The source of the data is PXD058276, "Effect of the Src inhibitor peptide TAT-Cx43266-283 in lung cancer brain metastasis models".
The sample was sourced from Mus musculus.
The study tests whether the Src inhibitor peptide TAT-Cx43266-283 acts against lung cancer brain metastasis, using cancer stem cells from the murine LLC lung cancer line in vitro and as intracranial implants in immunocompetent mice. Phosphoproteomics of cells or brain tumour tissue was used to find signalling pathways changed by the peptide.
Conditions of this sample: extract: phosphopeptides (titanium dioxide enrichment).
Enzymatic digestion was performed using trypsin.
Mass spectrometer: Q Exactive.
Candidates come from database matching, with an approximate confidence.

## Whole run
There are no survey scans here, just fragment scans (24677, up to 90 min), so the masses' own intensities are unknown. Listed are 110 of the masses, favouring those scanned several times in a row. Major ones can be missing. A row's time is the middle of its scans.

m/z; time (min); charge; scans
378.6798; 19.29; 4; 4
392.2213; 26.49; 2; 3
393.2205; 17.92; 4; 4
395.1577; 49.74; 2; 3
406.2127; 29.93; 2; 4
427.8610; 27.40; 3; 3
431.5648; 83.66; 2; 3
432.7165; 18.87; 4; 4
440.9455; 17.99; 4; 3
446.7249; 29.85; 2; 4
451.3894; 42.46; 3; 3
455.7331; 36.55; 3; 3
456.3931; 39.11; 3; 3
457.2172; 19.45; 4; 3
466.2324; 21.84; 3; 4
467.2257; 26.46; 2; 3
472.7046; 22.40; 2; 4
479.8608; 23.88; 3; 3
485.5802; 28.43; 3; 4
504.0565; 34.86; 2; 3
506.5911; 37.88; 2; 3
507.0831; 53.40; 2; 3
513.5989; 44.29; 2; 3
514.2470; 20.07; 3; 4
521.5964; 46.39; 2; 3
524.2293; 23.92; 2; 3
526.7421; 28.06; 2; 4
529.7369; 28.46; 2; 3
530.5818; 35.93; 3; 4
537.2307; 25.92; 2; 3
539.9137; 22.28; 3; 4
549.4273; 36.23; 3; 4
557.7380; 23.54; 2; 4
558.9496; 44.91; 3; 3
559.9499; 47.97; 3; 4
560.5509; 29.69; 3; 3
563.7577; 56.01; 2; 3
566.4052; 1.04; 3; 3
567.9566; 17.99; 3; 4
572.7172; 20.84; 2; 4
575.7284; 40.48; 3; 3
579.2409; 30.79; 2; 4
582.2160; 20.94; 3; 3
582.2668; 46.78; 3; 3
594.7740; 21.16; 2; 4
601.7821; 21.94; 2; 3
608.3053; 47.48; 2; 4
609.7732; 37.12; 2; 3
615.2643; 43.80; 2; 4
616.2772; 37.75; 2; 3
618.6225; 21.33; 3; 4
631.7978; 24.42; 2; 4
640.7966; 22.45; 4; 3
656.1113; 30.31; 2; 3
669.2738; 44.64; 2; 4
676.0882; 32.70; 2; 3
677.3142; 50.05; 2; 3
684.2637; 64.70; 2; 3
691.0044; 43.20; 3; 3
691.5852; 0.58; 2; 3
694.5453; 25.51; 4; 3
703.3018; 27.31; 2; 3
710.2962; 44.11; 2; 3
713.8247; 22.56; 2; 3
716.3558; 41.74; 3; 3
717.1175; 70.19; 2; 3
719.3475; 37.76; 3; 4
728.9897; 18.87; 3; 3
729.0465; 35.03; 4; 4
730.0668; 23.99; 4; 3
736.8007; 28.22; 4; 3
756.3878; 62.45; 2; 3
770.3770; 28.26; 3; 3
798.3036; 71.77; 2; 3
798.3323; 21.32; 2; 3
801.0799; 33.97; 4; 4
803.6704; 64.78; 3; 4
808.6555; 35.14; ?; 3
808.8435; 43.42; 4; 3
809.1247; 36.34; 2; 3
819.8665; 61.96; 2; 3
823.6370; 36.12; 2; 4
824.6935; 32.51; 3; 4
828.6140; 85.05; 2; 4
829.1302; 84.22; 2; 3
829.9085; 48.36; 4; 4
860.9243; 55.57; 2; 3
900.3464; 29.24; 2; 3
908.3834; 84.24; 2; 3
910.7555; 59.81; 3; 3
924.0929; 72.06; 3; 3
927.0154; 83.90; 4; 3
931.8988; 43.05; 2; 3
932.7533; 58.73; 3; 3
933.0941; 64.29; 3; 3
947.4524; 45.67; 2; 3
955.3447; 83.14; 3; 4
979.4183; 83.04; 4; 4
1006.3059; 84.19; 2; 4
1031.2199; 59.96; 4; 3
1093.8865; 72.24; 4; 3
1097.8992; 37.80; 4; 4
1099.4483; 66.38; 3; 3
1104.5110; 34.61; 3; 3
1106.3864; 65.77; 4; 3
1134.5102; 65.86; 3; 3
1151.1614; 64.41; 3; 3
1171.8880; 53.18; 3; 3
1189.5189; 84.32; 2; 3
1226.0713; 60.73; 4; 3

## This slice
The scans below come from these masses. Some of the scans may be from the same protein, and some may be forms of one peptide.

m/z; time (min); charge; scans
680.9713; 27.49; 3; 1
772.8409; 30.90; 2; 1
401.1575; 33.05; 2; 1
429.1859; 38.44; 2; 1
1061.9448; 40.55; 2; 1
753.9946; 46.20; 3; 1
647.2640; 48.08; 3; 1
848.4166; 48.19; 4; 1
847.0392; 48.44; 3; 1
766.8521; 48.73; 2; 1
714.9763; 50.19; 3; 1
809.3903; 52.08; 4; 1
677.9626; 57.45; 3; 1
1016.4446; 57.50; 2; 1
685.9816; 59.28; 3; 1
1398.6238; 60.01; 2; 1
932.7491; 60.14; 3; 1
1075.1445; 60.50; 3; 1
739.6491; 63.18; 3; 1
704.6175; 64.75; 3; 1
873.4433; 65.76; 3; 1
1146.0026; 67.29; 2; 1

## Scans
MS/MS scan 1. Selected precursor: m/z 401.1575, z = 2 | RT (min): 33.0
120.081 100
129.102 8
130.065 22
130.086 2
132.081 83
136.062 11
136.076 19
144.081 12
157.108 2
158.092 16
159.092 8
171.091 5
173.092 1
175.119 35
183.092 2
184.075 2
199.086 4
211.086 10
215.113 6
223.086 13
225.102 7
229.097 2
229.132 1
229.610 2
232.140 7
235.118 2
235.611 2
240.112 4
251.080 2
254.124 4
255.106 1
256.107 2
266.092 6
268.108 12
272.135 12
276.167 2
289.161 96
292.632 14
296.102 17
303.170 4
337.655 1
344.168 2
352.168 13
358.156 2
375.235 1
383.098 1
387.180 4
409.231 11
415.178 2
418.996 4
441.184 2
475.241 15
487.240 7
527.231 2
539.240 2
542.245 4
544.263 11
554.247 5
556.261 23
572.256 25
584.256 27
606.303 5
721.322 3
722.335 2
Top hit: C(+57.02)S(+79.97)GKGGR (prob. 0.30)
Protein: NK13 (Serpinb6b, O08804), if the peptide is right
Fragment assignments:
289.161,y3
175.119,y1
158.092,y1-NH3
352.168,prec-H3PO4 2+
272.135,y3-NH3
232.140,y2
215.113,y2-NH3
415.178,b4-H3PO4
157.108,y1-H2O
229.132,y5-NH3 2+

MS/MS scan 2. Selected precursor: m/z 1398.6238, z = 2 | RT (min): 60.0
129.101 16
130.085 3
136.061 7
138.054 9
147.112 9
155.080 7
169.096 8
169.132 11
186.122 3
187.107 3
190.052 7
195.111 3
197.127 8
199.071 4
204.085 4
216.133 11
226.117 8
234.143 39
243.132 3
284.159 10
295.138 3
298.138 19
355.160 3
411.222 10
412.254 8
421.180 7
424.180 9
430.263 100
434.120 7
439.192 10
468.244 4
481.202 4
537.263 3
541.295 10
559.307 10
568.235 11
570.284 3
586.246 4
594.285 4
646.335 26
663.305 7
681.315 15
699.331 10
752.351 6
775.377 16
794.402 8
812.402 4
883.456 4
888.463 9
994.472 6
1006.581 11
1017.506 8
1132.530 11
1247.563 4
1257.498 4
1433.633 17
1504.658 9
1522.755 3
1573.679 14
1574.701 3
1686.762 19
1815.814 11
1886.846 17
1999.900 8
Top hit: LSGSGPAELAELS(+79.97)AGEDDELESEPVSK (prob. 0.99)
Protein: ArhGAP9 (Arhgap9, Q1HDU4)
Fragment assignments:
430.263,y4
234.143,y2
646.335,y6
298.138,int(PAE)
1686.762,y16-H3PO4
1433.633,y13
1886.846,y18-H3PO4
775.377,y7
129.101,y1-H2O
681.315,b8-H2O
1573.679,y15-H3PO4
169.132,int(PV-CO)
216.133,y2-H2O
1132.530,y10
1815.814,y17-H3PO4
541.295,y5-H2O
284.159,int(PVS)
411.222,int(PAEL)
699.331,b8
559.307,y5
1504.658,y14
147.112,y1
888.463,y8
1999.900,y19-H3PO4
226.117,int(GPA)
169.096,int(PA)
1017.506,y9
412.254,y4-H2O
197.127,int(PV)
794.402,b9-H2O
155.080,int(GP)
994.472,b11-H2O
883.456,b10
1247.563,y11
812.402,b9
570.284,b7
243.132,int(EL)
130.085,y1-NH3
355.160,int(GPAE)
187.107,int(VS)

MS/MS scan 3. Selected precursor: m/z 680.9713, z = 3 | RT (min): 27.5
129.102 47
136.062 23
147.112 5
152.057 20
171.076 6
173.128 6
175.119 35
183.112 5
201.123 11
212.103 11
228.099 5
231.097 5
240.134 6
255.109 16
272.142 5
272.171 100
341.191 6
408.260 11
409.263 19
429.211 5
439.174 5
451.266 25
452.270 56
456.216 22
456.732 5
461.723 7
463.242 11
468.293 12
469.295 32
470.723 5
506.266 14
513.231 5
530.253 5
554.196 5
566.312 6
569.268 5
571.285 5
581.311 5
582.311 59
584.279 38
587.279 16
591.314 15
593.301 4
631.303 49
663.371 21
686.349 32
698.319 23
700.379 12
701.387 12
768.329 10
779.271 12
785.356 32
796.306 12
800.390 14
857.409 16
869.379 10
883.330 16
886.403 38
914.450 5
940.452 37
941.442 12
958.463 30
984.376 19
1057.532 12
Top hit: KGTENGVNGTVTSNGADS(+79.97)PR (prob. 0.99)
Protein: Translocating chain-associated membrane protein 1 (Tram1, Q91V04)
Fragment assignments:
272.171,y2
584.279,y6-H3PO4
886.403,y9-H3PO4
940.452,b10-H2O
175.119,y1
785.356,y8-H3PO4
686.349,b7
958.463,b10
698.319,y7-H3PO4
456.216,y4-H3PO4
984.376,y9
857.409,b9
883.330,y8
587.279,b6
800.390,b8
796.306,y7
941.442,b10-NH3
779.271,y7-NH3
1057.532,b11
201.123,int(TV)
173.128,int(TV-CO)
341.191,y3-H3PO4
569.268,b6-H2O
429.211,b9 2+
571.285,b12-NH3 2+
530.253,b5
183.112,int(TV-H2O)
231.097,int(TE)
470.723,b10-H2O 2+
513.231,b5-NH3
439.174,y3
554.196,y4

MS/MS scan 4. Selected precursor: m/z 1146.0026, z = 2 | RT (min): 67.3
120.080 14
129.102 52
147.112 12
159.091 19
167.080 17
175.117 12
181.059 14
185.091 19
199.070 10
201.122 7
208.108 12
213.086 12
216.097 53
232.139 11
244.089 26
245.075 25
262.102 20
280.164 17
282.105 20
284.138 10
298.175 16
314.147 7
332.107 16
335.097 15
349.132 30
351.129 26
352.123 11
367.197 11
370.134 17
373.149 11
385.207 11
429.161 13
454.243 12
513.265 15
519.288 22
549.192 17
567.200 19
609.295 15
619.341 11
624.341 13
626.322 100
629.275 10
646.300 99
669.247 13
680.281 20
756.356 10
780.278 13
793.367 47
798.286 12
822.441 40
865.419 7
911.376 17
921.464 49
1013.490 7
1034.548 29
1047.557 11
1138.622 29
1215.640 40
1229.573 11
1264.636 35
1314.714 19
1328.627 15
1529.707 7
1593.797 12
Top hit: SGSSS(+79.97)PDSEITELKFPSISQD (prob. 0.65) or SGSS(+79.97)SPDSEITELKFPSISQD (prob. 0.20)
Protein: CTP synthase 1 (Ctps1, P70698)
Fragment assignments for the leading candidate:
646.300,y6
921.464,y8
793.367,y7
1264.636,y11
349.132,y3
1034.548,y9
244.089,y2-H2O
245.075,y2-NH3
262.102,y2
280.164,int(PSI-H2O)
298.175,int(PSI)
332.107,y3-NH3
513.265,int(PSISQ)
120.080,imm. F
429.161,int(PDSE)
1593.797,y14
385.207,int(PSIS)
629.275,y6-NH3

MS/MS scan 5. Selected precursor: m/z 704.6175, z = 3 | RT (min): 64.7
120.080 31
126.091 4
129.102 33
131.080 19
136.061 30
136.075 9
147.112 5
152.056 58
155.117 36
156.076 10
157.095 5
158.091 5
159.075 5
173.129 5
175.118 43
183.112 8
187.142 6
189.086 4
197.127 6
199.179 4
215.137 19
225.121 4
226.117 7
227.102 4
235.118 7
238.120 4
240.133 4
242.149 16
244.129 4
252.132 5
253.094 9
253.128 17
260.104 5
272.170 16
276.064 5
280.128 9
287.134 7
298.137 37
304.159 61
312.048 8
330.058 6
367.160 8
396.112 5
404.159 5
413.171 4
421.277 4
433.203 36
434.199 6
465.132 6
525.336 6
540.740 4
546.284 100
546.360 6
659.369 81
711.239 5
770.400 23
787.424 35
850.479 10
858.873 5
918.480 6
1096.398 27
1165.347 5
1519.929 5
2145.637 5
Top hit: S(+79.97)LDS(+79.97)LDKC(+57.02)DMQILEER (prob. 0.99)
Protein: Protein furry homolog (Fry, E9Q8I9)
Fragment assignments:
546.284,y4
659.369,y5
304.159,y2
175.118,y1
298.137,b3-H3PO4
433.203,y3
787.424,y6
1096.398,b9-H3PO4
770.400,y6-NH3
242.149,int(QI)
253.094,a2
183.112,b2-H3PO4
287.134,y2-NH3
465.132,b4-H3PO4
404.159,int(DKC(+57.02))
858.873,y13 2+
260.104,int(MQ)
396.112,b3
158.091,y1-NH3
276.064,int(C(+57.02)D)
244.129,int(DK)

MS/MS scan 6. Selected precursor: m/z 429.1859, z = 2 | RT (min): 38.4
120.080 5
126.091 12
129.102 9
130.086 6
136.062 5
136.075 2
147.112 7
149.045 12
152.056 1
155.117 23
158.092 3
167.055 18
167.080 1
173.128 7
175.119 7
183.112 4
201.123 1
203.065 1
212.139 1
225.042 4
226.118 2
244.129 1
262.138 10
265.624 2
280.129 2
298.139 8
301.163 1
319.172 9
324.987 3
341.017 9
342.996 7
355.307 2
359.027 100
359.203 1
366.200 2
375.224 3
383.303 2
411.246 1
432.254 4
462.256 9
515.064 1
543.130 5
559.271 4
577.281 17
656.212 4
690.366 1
Top hit: S(+79.97)LDSLDK (prob. 0.50) or S(+79.97)LDSIDK (prob. 0.50)
Protein: Protein furry homolog (Fry, E9Q8I9)
Fragment assignments for the leading candidate:
577.281,y5
262.138,y2
129.102,y1-H2O
462.256,y4
298.139,b3-H3PO4
147.112,y1
130.086,y1-NH3
183.112,b2-H3PO4
559.271,y5-H2O
375.224,y3
690.366,y6
244.129,y2-H2O

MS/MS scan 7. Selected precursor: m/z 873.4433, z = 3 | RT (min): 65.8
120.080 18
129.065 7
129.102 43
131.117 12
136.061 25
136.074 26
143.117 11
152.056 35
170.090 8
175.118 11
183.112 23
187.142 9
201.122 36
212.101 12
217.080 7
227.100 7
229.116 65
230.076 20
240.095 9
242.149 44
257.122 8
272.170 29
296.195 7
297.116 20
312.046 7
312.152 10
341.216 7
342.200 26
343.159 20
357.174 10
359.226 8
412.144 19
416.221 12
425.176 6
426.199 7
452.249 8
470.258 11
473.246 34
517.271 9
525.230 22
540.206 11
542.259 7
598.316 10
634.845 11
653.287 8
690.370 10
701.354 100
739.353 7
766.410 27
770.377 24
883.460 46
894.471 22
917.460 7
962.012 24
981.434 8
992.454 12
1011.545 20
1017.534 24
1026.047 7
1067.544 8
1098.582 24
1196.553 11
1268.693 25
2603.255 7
Top hit: LDLQQGQDLLQGLSKLS(+79.97)PSTSGPR (prob. 0.99)
Protein: Putative helicase MOV-10 (Mov10, P23249)
Fragment assignments:
701.354,y7
229.116,b2
883.460,y9-H3PO4
242.149,int(LQ)
201.122,a2
272.170,y2
342.200,b3
1268.693,y13-H3PO4
1098.582,y11-H3PO4
962.012,y19-H3PO4 2+
770.377,y8-H3PO4
343.159,int(TSGP)
1011.545,y10-H3PO4
416.221,y4
634.845,y13-H3PO4 2+
1196.553,y11
470.258,b4
175.118,y1
357.174,int(DLQ)
598.316,b5
517.271,y5
257.122,int(QQ)
981.434,y9
452.249,b4-H2O
1026.047,y20-H3PO4 2+
739.353,y14-NH3 2+

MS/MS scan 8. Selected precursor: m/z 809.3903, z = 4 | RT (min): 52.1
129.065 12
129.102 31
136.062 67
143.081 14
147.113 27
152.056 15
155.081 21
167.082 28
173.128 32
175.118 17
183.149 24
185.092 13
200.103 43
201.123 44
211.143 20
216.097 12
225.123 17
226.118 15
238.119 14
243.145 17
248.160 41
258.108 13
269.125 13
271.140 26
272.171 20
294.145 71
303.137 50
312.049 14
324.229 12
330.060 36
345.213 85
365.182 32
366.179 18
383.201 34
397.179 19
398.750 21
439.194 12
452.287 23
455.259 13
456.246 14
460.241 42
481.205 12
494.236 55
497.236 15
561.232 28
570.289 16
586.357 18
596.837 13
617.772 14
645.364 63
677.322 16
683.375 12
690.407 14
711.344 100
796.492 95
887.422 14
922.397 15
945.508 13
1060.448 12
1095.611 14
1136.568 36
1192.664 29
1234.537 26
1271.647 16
Top hit: GAAAADLLSSS(+79.97)PESQHGGTQPPGGGQPLLQPTK (prob. 0.55) or GAAAADLLSSSPES(+79.97)QHGGTQPPGGGQPLLQPTK (prob. 0.10) or GAAAADLLSS(+79.97)SPESQHGGTQPPGGGQPLLQPTK (prob. 0.10) or GAAAADLLS(+79.97)SSPESQHGGTQPPGGGQPLLQPTK (prob. 0.10)
Protein: Tyrosine-protein phosphatase non-receptor type 23 (Ptpn23, Q6PB44)
Fragment assignments for the leading candidate:
796.492,y7
345.213,y3
645.364,y13 2+
494.236,int(PPGGGQ)
200.103,b3
248.160,y2
129.102,y1-H2O
1192.664,y12
147.113,y1
271.140,b4
452.287,int(QPLL)
398.750,y7 2+
586.357,y5
366.179,int(PPGGG)
243.145,a4
570.289,b7
456.246,y4-NH3
1095.611,y11
455.259,y4-H2O
258.108,int(AAD)
269.125,int(PGGG)
596.837,y12 2+
683.375,b8
324.229,int(PLL)
129.065,b2
439.194,b6-H2O
216.097,int(GGT)

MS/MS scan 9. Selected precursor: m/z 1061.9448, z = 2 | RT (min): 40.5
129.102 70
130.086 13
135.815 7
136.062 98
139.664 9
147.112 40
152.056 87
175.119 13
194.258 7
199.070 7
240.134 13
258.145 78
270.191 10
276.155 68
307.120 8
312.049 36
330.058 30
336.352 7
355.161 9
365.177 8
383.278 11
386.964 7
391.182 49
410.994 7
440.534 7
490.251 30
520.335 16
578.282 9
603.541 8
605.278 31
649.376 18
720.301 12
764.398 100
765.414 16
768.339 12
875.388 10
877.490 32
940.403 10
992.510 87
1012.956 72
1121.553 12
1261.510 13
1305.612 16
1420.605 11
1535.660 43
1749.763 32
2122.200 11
Top hit: RLLHEDLDES(+79.97)DDDVDEK (prob. 0.99)
Protein: Arf-GAP with SH3 domain, ANK repeat and PH domain-containing protein 2 (Asap2, Q7SIG6)
Fragment assignments:
764.398,b6
992.510,b8
258.145,y2-H2O
1012.956,prec-H3PO4 2+
129.102,y1-H2O
276.155,y2
391.182,y3
1535.660,b13-H3PO4
147.112,y1
877.490,b7
1749.763,b15-H3PO4
605.278,y5
490.251,y4
649.376,b5
520.335,b4
1305.612,b11-H3PO4
1261.510,y11-H3PO4
130.086,y1-NH3
768.339,b13-H3PO4 2+
720.301,y6
1121.553,b9
383.278,b3
875.388,b15-H3PO4 2+
270.191,b2

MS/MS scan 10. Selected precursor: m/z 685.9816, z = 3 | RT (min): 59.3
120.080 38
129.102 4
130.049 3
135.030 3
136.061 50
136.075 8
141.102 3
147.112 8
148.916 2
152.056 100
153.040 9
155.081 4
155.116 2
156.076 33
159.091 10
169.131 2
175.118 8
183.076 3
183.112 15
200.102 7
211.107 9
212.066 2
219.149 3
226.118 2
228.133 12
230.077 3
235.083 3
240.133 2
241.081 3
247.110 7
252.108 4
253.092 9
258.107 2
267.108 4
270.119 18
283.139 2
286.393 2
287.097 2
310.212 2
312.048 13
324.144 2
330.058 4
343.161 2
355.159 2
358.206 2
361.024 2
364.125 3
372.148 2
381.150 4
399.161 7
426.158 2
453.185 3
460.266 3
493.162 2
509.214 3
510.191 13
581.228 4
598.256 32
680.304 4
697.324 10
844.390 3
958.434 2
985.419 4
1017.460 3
Top hit: LNDGFWHEVNFVAQENH (prob. 0.99)
Protein: Contactin-associated protein 1 (Cntnap1, O54991)
Fragment assignments:
120.080,imm. F
156.076,y1
598.256,y5
270.119,y2
510.191,y4-NH3
228.133,b2
697.324,y6
159.091,imm. W
211.107,b2-NH3
253.092,y2-NH3
399.161,y3
252.108,y2-H2O
581.228,y5-NH3
381.150,y3-H2O
680.304,b11 2+
844.390,y7
509.214,y4-H2O
453.185,int(WHE)
958.434,y8
287.097,int(NDG)
372.148,int(QEN)
343.161,b3

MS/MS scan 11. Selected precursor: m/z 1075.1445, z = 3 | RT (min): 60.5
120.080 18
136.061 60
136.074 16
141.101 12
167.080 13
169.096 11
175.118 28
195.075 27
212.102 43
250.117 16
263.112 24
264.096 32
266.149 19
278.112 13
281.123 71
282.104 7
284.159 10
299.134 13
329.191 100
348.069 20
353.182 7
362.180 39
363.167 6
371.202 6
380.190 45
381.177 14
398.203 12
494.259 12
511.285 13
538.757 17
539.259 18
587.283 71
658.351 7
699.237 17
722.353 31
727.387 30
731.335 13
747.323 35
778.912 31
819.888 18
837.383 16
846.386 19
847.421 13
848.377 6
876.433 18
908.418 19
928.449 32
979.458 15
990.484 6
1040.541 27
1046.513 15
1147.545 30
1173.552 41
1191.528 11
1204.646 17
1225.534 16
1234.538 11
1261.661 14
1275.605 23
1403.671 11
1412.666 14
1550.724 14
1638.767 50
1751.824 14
Top hit: NPSVIFSS(+79.97)C(+57.02)GDLDLPEHQTSLVSSEDGPR (prob. 0.60) or NPSVIFS(+79.97)SC(+57.02)GDLDLPEHQTSLVSSEDGPR (prob. 0.40)
Protein: Protein furry homolog (Fry, E9Q8I9)
Fragment assignments for the leading candidate:
329.191,y3
281.123,b3-H2O
1638.767,y15
380.190,b4-H2O
212.102,b2
747.323,y7
1147.545,y11
175.118,y1
195.075,b2-NH3
1275.605,y12
266.149,int(PSV-H2O)
846.386,y8
876.433,y16 2+
120.080,imm. F
819.888,y15 2+
1046.513,y10
381.177,b4-NH3
1751.824,y16
1412.666,y13
511.285,b5
299.134,b3
398.203,b4
494.259,b5-NH3
1234.538,y23-H3PO4 2+
284.159,int(PSV)
282.104,b3-NH3
658.351,b6
990.484,y18 2+

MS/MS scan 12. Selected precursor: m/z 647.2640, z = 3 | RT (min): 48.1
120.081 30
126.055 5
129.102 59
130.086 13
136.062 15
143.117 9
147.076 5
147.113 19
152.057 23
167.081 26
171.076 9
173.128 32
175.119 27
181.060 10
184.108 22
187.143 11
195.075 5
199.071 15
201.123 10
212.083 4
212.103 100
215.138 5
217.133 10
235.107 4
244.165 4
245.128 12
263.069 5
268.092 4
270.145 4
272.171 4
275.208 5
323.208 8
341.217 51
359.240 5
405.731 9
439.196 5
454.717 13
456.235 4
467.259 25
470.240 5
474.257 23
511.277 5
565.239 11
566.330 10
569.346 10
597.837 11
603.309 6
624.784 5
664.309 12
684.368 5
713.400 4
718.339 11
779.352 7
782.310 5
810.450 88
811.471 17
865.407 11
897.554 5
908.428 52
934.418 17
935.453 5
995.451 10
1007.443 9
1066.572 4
Top hit: ES(+79.97)DPFHSSSSDDFFKK (prob. 0.20) or ESDPFHSS(+79.97)SSDDFFKK (prob. 0.20) or ESDPFHS(+79.97)SSSDDFFKK (prob. 0.20) or ESDPFHSSS(+79.97)SDDFFKK (prob. 0.15)
Protein: Epidermal growth factor receptor substrate 15-like 1 (Eps15l1, Q60902), if the peptide is right
Fragment assignments for the leading candidate:
129.102,y1-H2O
120.081,imm. F
147.113,y1
199.071,b2-H3PO4
130.086,y1-NH3
569.346,y4
275.208,y2
684.368,y5
782.310,b7-H3PO4

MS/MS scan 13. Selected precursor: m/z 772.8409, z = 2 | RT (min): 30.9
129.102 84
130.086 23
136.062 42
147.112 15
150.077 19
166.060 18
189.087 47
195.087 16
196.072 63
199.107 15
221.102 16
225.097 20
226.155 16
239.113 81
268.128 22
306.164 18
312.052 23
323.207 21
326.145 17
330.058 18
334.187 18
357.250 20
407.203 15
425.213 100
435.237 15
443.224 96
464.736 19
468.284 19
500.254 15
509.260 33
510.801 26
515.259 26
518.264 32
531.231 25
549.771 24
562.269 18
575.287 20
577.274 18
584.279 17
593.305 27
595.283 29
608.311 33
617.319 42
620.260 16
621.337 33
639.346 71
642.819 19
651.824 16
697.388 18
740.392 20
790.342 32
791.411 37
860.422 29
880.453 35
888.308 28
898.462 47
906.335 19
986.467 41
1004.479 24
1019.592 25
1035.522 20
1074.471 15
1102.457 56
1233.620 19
Top hit: GSS(+79.97)PTHSATPVHTSV (prob. 0.95)
Protein: Phosphatidylinositol-3-phosphate phosphatase MTMR1 (Mtmr1, Q9Z2C4)
Fragment assignments:
425.213,y4-H2O
443.224,y4
639.346,y6
1102.457,b11
898.462,y9
617.319,y12 2+
880.453,y9-H2O
608.311,y12-H2O 2+
509.260,y10-H2O 2+
621.337,y6-H2O
518.264,y10 2+
595.283,int(PTHSAT)
1004.479,b11-H3PO4
740.392,y7
1035.522,y10
1233.620,y12
906.335,b9
334.187,int(PVH)
306.164,y3
326.145,int(THS)
620.260,b12 2+
651.824,y13-H3PO4 2+
435.237,int(TPVH)

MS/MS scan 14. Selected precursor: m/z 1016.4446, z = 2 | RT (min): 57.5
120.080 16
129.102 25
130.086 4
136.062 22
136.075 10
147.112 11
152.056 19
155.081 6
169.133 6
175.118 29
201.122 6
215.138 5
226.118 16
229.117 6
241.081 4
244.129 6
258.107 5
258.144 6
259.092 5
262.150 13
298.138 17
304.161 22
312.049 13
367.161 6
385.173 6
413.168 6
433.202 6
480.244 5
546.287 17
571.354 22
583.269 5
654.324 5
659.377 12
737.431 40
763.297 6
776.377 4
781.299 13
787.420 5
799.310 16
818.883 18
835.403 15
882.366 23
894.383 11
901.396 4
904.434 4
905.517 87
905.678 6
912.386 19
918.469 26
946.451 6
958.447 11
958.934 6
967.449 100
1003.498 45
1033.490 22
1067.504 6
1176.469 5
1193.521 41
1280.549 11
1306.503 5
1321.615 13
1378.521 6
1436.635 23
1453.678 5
Relative to scan 5, this peptide measures about 79.96 Da lighter. Recurring here: that scan's y1, y2, y3, y4, y5 and y6. Shifted by that mass, divided by the ion's charge: that scan's y13 2+ to 818.883.
Top hit: S(+79.97)LDSLDKC(+57.02)DMQILEER (prob. 0.95)
Protein: Protein furry homolog (Fry, E9Q8I9)
Fragment assignments:
967.449,prec-H3PO4 2+
1193.521,y9
175.118,y1
918.469,y7
1436.635,y11
1033.490,y8
304.161,y2
818.883,y13 2+
298.138,b3-H3PO4
546.287,y4
1321.615,y10
659.377,y5
385.173,b4-H3PO4
433.202,y3
787.420,y6
901.396,b8-H3PO4

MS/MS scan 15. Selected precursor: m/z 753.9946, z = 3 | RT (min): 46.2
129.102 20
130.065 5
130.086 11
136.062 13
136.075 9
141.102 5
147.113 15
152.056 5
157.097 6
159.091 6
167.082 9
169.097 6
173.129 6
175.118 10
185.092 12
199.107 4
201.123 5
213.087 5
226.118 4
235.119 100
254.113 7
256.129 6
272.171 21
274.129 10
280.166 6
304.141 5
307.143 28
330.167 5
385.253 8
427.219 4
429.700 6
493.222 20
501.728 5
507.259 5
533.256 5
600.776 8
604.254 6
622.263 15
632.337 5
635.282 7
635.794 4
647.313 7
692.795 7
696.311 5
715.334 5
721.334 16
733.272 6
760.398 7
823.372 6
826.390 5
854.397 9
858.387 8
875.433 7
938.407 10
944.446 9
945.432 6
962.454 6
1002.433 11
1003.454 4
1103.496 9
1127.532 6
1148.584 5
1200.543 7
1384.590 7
Top hit: HPSIETLDS(+79.97)PTGSHVEWC(+57.02)K (prob. 0.95)
Protein: Phosphatidylinositol-3-phosphate phosphatase MTMR1 (Mtmr1, Q9Z2C4)
Fragment assignments:
235.119,b2
307.143,y2
129.102,y1-H2O
493.222,y3
721.334,y5
622.263,y4
147.113,y1
185.092,int(PS)
130.086,y1-NH3
1002.433,y8
167.082,int(PS-H2O)
1103.496,y9
600.776,y10 2+
858.387,y6
875.433,b8-H2O
760.398,b7-H2O
1384.590,b13-H2O
635.282,y11-H3PO4 2+
647.313,b6-H2O
692.795,b13-H2O 2+
1200.543,y10
945.432,y7
429.700,y6 2+
256.129,int(PTG)
604.254,y4-H2O
962.454,b9-H3PO4
159.091,imm. W
173.129,int(SI-CO)
157.097,int(PS-CO)
733.272,y12-NH3 2+
304.141,b3-H2O
201.123,int(SI)
501.728,y8 2+
330.167,int(SIE)
427.219,int(PSIE)
199.107,int(PT)

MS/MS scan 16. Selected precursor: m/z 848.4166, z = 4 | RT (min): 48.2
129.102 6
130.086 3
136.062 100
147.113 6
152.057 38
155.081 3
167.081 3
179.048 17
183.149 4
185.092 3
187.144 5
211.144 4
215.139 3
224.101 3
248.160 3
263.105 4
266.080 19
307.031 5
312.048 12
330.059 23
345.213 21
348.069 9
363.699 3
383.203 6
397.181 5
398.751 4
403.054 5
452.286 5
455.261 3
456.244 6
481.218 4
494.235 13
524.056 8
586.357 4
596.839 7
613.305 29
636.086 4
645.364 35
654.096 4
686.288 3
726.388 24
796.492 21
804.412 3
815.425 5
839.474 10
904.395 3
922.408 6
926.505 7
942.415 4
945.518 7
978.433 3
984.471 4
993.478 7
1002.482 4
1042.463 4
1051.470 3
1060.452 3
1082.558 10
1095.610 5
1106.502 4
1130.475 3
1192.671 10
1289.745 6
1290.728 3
Top hit: RGAAAADLLSSS(+79.97)PESQHGGTQPPGGGQPLLQPTK (prob. 0.65) or RGAAAADLLSS(+79.97)SPESQHGGTQPPGGGQPLLQPTK (prob. 0.15) or RGAAAADLLSSSPES(+79.97)QHGGTQPPGGGQPLLQPTK (prob. 0.05)
Protein: Tyrosine-protein phosphatase non-receptor type 23 (Ptpn23, Q6PB44)
Fragment assignments for the leading candidate:
645.364,y13 2+
613.305,b7
726.388,b8
796.492,y7
345.213,y3
494.235,int(PPGGGQ)
1192.671,y12
839.474,b9
1082.558,b12-H3PO4
596.839,y12 2+
926.505,b10
129.102,y1-H2O
147.113,y1
456.244,y4-NH3
397.181,int(PGGGQ)
452.286,int(QPLL)
1095.610,y11
1042.463,b21-H2O 2+
1002.482,b21-H3PO4 2+
398.751,y7 2+
586.357,y5
363.699,b8 2+
248.160,y2
455.261,y4-H2O
130.086,y1-NH3
978.433,b20-H2O 2+
1051.470,b21 2+

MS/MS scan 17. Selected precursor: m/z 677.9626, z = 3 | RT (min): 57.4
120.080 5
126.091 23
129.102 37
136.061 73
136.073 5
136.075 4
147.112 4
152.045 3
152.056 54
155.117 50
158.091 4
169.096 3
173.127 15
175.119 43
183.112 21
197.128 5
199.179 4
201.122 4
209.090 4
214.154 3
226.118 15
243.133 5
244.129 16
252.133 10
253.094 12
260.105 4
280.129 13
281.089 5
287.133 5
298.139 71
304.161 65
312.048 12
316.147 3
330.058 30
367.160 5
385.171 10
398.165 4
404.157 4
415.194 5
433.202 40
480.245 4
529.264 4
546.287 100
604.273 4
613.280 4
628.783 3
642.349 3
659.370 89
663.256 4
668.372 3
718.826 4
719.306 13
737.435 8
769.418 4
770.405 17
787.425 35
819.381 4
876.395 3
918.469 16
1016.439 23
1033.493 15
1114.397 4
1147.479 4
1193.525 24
The same neutral mass as scan 14, in a different charge state and at about the same time. Recurring here: that scan's y2, y3, y4, y5, y6, y7, y8 and y9.
Top hit: S(+79.97)LDSLDKC(+57.02)DMQILEER (prob. 0.95)
Protein: Protein furry homolog (Fry, E9Q8I9)
Fragment assignments:
546.287,y4
659.370,y5
298.139,b3-H3PO4
304.161,y2
175.119,y1
433.202,y3
787.425,y6
1193.525,y9
1016.439,b9-H3PO4
183.112,b2-H3PO4
770.405,y6-NH3
244.129,int(DK)
918.469,y7
1033.493,y8
173.127,int(SL-CO)
253.094,a2
385.171,b4-H3PO4
287.133,y2-NH3
281.089,b2
243.133,int(LE)
415.194,y3-H2O
769.418,y6-H2O
1147.479,b10-H3PO4
718.826,y11 2+
260.105,int(MQ)
404.157,int(DKC(+57.02))
158.091,y1-NH3
201.122,int(SL)
529.264,y4-NH3
613.280,b6-H3PO4
316.147,int(LDS)
876.395,y14 2+
642.349,y5-NH3

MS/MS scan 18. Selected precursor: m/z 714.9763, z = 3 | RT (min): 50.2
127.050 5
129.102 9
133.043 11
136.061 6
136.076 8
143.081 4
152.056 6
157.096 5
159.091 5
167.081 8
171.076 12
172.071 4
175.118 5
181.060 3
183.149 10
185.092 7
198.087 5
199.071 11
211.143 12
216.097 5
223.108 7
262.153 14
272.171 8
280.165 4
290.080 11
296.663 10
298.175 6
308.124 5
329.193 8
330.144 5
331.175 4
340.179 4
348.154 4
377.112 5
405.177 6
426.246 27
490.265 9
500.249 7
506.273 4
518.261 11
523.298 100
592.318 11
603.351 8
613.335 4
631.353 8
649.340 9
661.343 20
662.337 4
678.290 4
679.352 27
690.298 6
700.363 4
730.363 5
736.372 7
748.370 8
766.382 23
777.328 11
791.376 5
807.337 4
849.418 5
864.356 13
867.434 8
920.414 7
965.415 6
Top hit: LPSYGLC(+57.02)ESGNTSSS(+79.97)PPGPR (prob. 0.99)
Protein: Calcium-binding and coiled-coil domain-containing protein 1 (Calcoco1, Q8CGU1)
Fragment assignments:
523.298,y5
679.352,y7-H3PO4
426.246,y4
766.382,y8-H3PO4
262.153,y5 2+
864.356,y8
211.143,b2
518.261,b5
133.043,imm. C(cam)
592.318,y6-H3PO4
290.080,int(C(+57.02)E)
777.328,y7
296.663,y6-H3PO4 2+
183.149,a2
490.265,a5
272.171,y2
136.076,imm. Y
329.193,y3
867.434,y9-H3PO4
167.081,int(PS-H2O)
185.092,int(PS)
500.249,b5-H2O
920.414,b8
298.175,b3
965.415,y9
690.298,y6
405.177,int(PSYG)
308.124,int(SYG)
175.118,y1
791.376,b7
216.097,int(NT)
330.144,int(PSY-H2O)
377.112,int(C(+57.02)ES)
157.096,int(PS-CO)
198.087,int(NT-H2O)
280.165,b3-H2O
172.071,int(GN)
340.179,y7-H3PO4 2+
506.273,y5-NH3
348.154,int(PSY)
613.335,b6-H2O
678.290,int(PSYGLC(+57.02))

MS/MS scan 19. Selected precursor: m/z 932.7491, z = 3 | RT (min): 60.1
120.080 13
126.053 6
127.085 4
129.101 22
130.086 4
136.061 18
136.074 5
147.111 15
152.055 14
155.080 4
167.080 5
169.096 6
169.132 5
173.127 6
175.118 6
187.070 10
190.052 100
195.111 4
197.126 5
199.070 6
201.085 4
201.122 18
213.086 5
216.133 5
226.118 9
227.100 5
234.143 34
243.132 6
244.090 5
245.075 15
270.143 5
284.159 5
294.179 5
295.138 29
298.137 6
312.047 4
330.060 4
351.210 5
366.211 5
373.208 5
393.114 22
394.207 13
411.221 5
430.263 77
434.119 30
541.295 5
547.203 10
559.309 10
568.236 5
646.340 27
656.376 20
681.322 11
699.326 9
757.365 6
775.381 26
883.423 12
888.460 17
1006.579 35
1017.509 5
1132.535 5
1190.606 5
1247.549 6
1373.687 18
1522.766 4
The same neutral mass as scan 2, in a different charge state and at about the same time. The peaks in common include that scan's y4, y5, y6, y7, y8, y9, y10 and y11.
Top hit: LSGSGPAELAELS(+79.97)AGEDDELESEPVSK (prob. 0.85)
Protein: ArhGAP9 (Arhgap9, Q1HDU4)
Fragment assignments:
430.263,y4
234.143,y2
646.340,y6
775.381,y7
129.101,y1-H2O
201.122,b2
888.460,y8
147.111,y1
681.322,b8-H2O
559.309,y5
226.118,int(GPA)
699.326,b8
757.365,y7-H2O
298.137,int(PAE)
173.127,a2
1247.549,y11
216.133,y2-H2O
1017.509,y9
1132.535,y10
411.221,int(PAEL)
284.159,int(PVS)
541.295,y5-H2O
130.086,y1-NH3

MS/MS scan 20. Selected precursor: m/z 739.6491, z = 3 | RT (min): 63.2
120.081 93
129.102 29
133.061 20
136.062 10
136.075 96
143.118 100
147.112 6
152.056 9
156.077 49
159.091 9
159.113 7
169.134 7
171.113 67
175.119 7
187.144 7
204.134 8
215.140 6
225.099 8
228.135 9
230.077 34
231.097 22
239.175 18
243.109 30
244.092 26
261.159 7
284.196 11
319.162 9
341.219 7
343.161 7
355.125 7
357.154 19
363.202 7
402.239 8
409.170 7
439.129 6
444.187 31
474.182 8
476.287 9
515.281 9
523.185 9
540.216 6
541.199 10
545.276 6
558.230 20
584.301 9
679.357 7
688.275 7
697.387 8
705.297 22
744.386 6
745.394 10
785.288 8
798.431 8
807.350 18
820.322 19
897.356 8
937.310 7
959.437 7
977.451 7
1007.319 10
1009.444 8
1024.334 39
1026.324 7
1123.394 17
Top hit: not identified

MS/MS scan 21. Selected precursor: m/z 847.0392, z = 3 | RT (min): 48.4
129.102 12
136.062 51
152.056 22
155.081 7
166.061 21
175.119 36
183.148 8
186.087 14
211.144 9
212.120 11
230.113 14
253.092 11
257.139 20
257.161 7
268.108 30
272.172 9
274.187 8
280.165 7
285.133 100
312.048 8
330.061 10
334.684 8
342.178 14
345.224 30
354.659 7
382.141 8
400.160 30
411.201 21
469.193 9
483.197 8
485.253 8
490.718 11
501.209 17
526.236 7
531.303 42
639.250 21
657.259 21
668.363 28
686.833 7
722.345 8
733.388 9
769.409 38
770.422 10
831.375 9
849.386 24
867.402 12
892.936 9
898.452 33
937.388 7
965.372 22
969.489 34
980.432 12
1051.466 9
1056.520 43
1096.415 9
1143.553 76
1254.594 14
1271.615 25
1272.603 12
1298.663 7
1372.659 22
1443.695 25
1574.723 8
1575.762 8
Top hit: FHDTSS(+79.97)PLMATQSSAETHWAVR (prob. 0.70) or FHDTS(+79.97)SPLMATQSSAETHWAVR (prob. 0.25)
Protein: Epidermal growth factor receptor substrate 15-like 1 (Eps15l1, Q60902)
Fragment assignments for the leading candidate:
285.133,b2
1143.553,y10
1056.520,y9
531.303,y4
769.409,y6
175.119,y1
969.489,y8
898.452,y7
345.224,y3
400.160,b3
668.363,y5
1271.615,y11
1443.695,y13
965.372,b8
1372.659,y12
657.259,b6-H3PO4
257.139,a2
501.209,b4
1254.594,y11-NH3
230.113,int(TQ)
867.402,b8-H3PO4
253.092,int(HD)
1096.415,b9
892.936,y16 2+
211.144,int(PL)
1574.723,y14
722.345,y13 2+
334.684,y5 2+
183.148,int(PL-CO)
274.187,y2
485.253,y8 2+
686.833,y12 2+
257.161,y2-NH3

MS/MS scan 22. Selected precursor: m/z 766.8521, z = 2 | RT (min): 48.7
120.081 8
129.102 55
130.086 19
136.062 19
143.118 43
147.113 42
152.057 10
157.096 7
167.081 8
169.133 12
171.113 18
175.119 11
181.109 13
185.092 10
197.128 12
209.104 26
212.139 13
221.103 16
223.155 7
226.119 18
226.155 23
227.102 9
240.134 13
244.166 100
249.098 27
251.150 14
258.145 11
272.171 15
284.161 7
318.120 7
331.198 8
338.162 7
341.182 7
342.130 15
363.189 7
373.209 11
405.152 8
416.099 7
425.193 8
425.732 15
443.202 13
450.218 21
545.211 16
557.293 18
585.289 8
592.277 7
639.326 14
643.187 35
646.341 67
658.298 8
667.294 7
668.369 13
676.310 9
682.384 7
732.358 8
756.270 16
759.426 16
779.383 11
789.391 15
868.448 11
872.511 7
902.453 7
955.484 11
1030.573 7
Top hit: (-17.03)-QHS(+79.97)SGTLLPVSSEK (prob. 0.95) or (-17.03)-QHSS(+79.97)GTLLPVSSEK (prob. 0.05)
Protein: Exocyst complex component 1 (Exoc1, Q8R3S6)
Fragment assignments for the leading candidate:
646.341,y6
129.102,y1-H2O
147.113,y1
643.187,b6-H2O
249.098,b2
450.218,y4
130.086,y1-NH3
759.426,y7
756.270,b7-H2O
221.103,a2
789.391,b8-H3PO4
258.145,y2-H2O
676.310,b7-H3PO4
405.152,b4-H3PO4
318.120,b3-H3PO4
284.161,int(PVS)
1030.573,y10
416.099,b3
363.189,y3
872.511,y8

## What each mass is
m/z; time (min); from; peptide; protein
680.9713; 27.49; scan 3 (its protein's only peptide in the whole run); KGTENGVNGTVTSNGADS(+79.97)PR; Tram1 (rests on one peptide)
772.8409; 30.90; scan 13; GSS(+79.97)PTHSATPVHTSV; Mtmr1
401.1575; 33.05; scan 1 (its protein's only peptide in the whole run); C(+57.02)S(+79.97)GKGGR (only a guess); Serpinb6b, if the peptide is right (rests on one peptide)
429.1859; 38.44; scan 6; S(+79.97)LDSLDK (I or L uncertain); Fry
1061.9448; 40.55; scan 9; RLLHEDLDES(+79.97)DDDVDEK; Asap2
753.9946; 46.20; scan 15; HPSIETLDS(+79.97)PTGSHVEWC(+57.02)K; Mtmr1
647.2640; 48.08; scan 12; ES(+79.97)DPFHSSSSDDFFKK (only a guess); Eps15l1, if the peptide is right
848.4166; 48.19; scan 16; RGAAAADLLSSS(+79.97)PESQHGGTQPPGGGQPLLQPTK (site uncertain); Ptpn23
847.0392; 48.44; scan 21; FHDTSS(+79.97)PLMATQSSAETHWAVR (site uncertain); Eps15l1
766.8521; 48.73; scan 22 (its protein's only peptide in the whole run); (-17.03)-QHS(+79.97)SGTLLPVSSEK (site uncertain); Exoc1 (rests on one peptide)
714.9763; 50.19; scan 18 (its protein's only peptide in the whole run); LPSYGLC(+57.02)ESGNTSSS(+79.97)PPGPR; Calcoco1 (rests on one peptide)
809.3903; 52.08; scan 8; GAAAADLLSSS(+79.97)PESQHGGTQPPGGGQPLLQPTK (site uncertain); Ptpn23
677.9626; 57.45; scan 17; S(+79.97)LDSLDKC(+57.02)DMQILEER; Fry
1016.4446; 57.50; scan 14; S(+79.97)LDSLDKC(+57.02)DMQILEER; Fry
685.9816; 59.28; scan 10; LNDGFWHEVNFVAQENH; Cntnap1
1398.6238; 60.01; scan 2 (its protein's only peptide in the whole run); LSGSGPAELAELS(+79.97)AGEDDELESEPVSK; Arhgap9 (rests on one peptide)
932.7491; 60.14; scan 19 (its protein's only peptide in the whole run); LSGSGPAELAELS(+79.97)AGEDDELESEPVSK; Arhgap9 (rests on one peptide)
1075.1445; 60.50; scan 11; NPSVIFSS(+79.97)C(+57.02)GDLDLPEHQTSLVSSEDGPR (site uncertain); Fry
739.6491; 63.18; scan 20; not assigned; -
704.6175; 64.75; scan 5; S(+79.97)LDS(+79.97)LDKC(+57.02)DMQILEER; Fry
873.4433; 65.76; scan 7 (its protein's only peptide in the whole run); LDLQQGQDLLQGLSKLS(+79.97)PSTSGPR; Mov10 (rests on one peptide)
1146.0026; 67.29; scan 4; SGSSS(+79.97)PDSEITELKFPSISQD (site uncertain); Ctps1

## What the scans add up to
- Scans 5, 6, 11, 14 and 17: 3 peptides of Protein furry homolog (Fry, E9Q8I9). These scans cover residues 2421-2449 and 2495-2510 of its 3020 residues.
- Scans 8 and 16: 2 peptides of Tyrosine-protein phosphatase non-receptor type 23 (Ptpn23, Q6PB44). These scans cover residues 1168-1201 of its 1692 residues.
- Scans 13 and 15: 2 peptides of Phosphatidylinositol-3-phosphate phosphatase MTMR1 (Mtmr1, Q9Z2C4). These scans cover residues 45-63 and 655-669 of its 669 residues.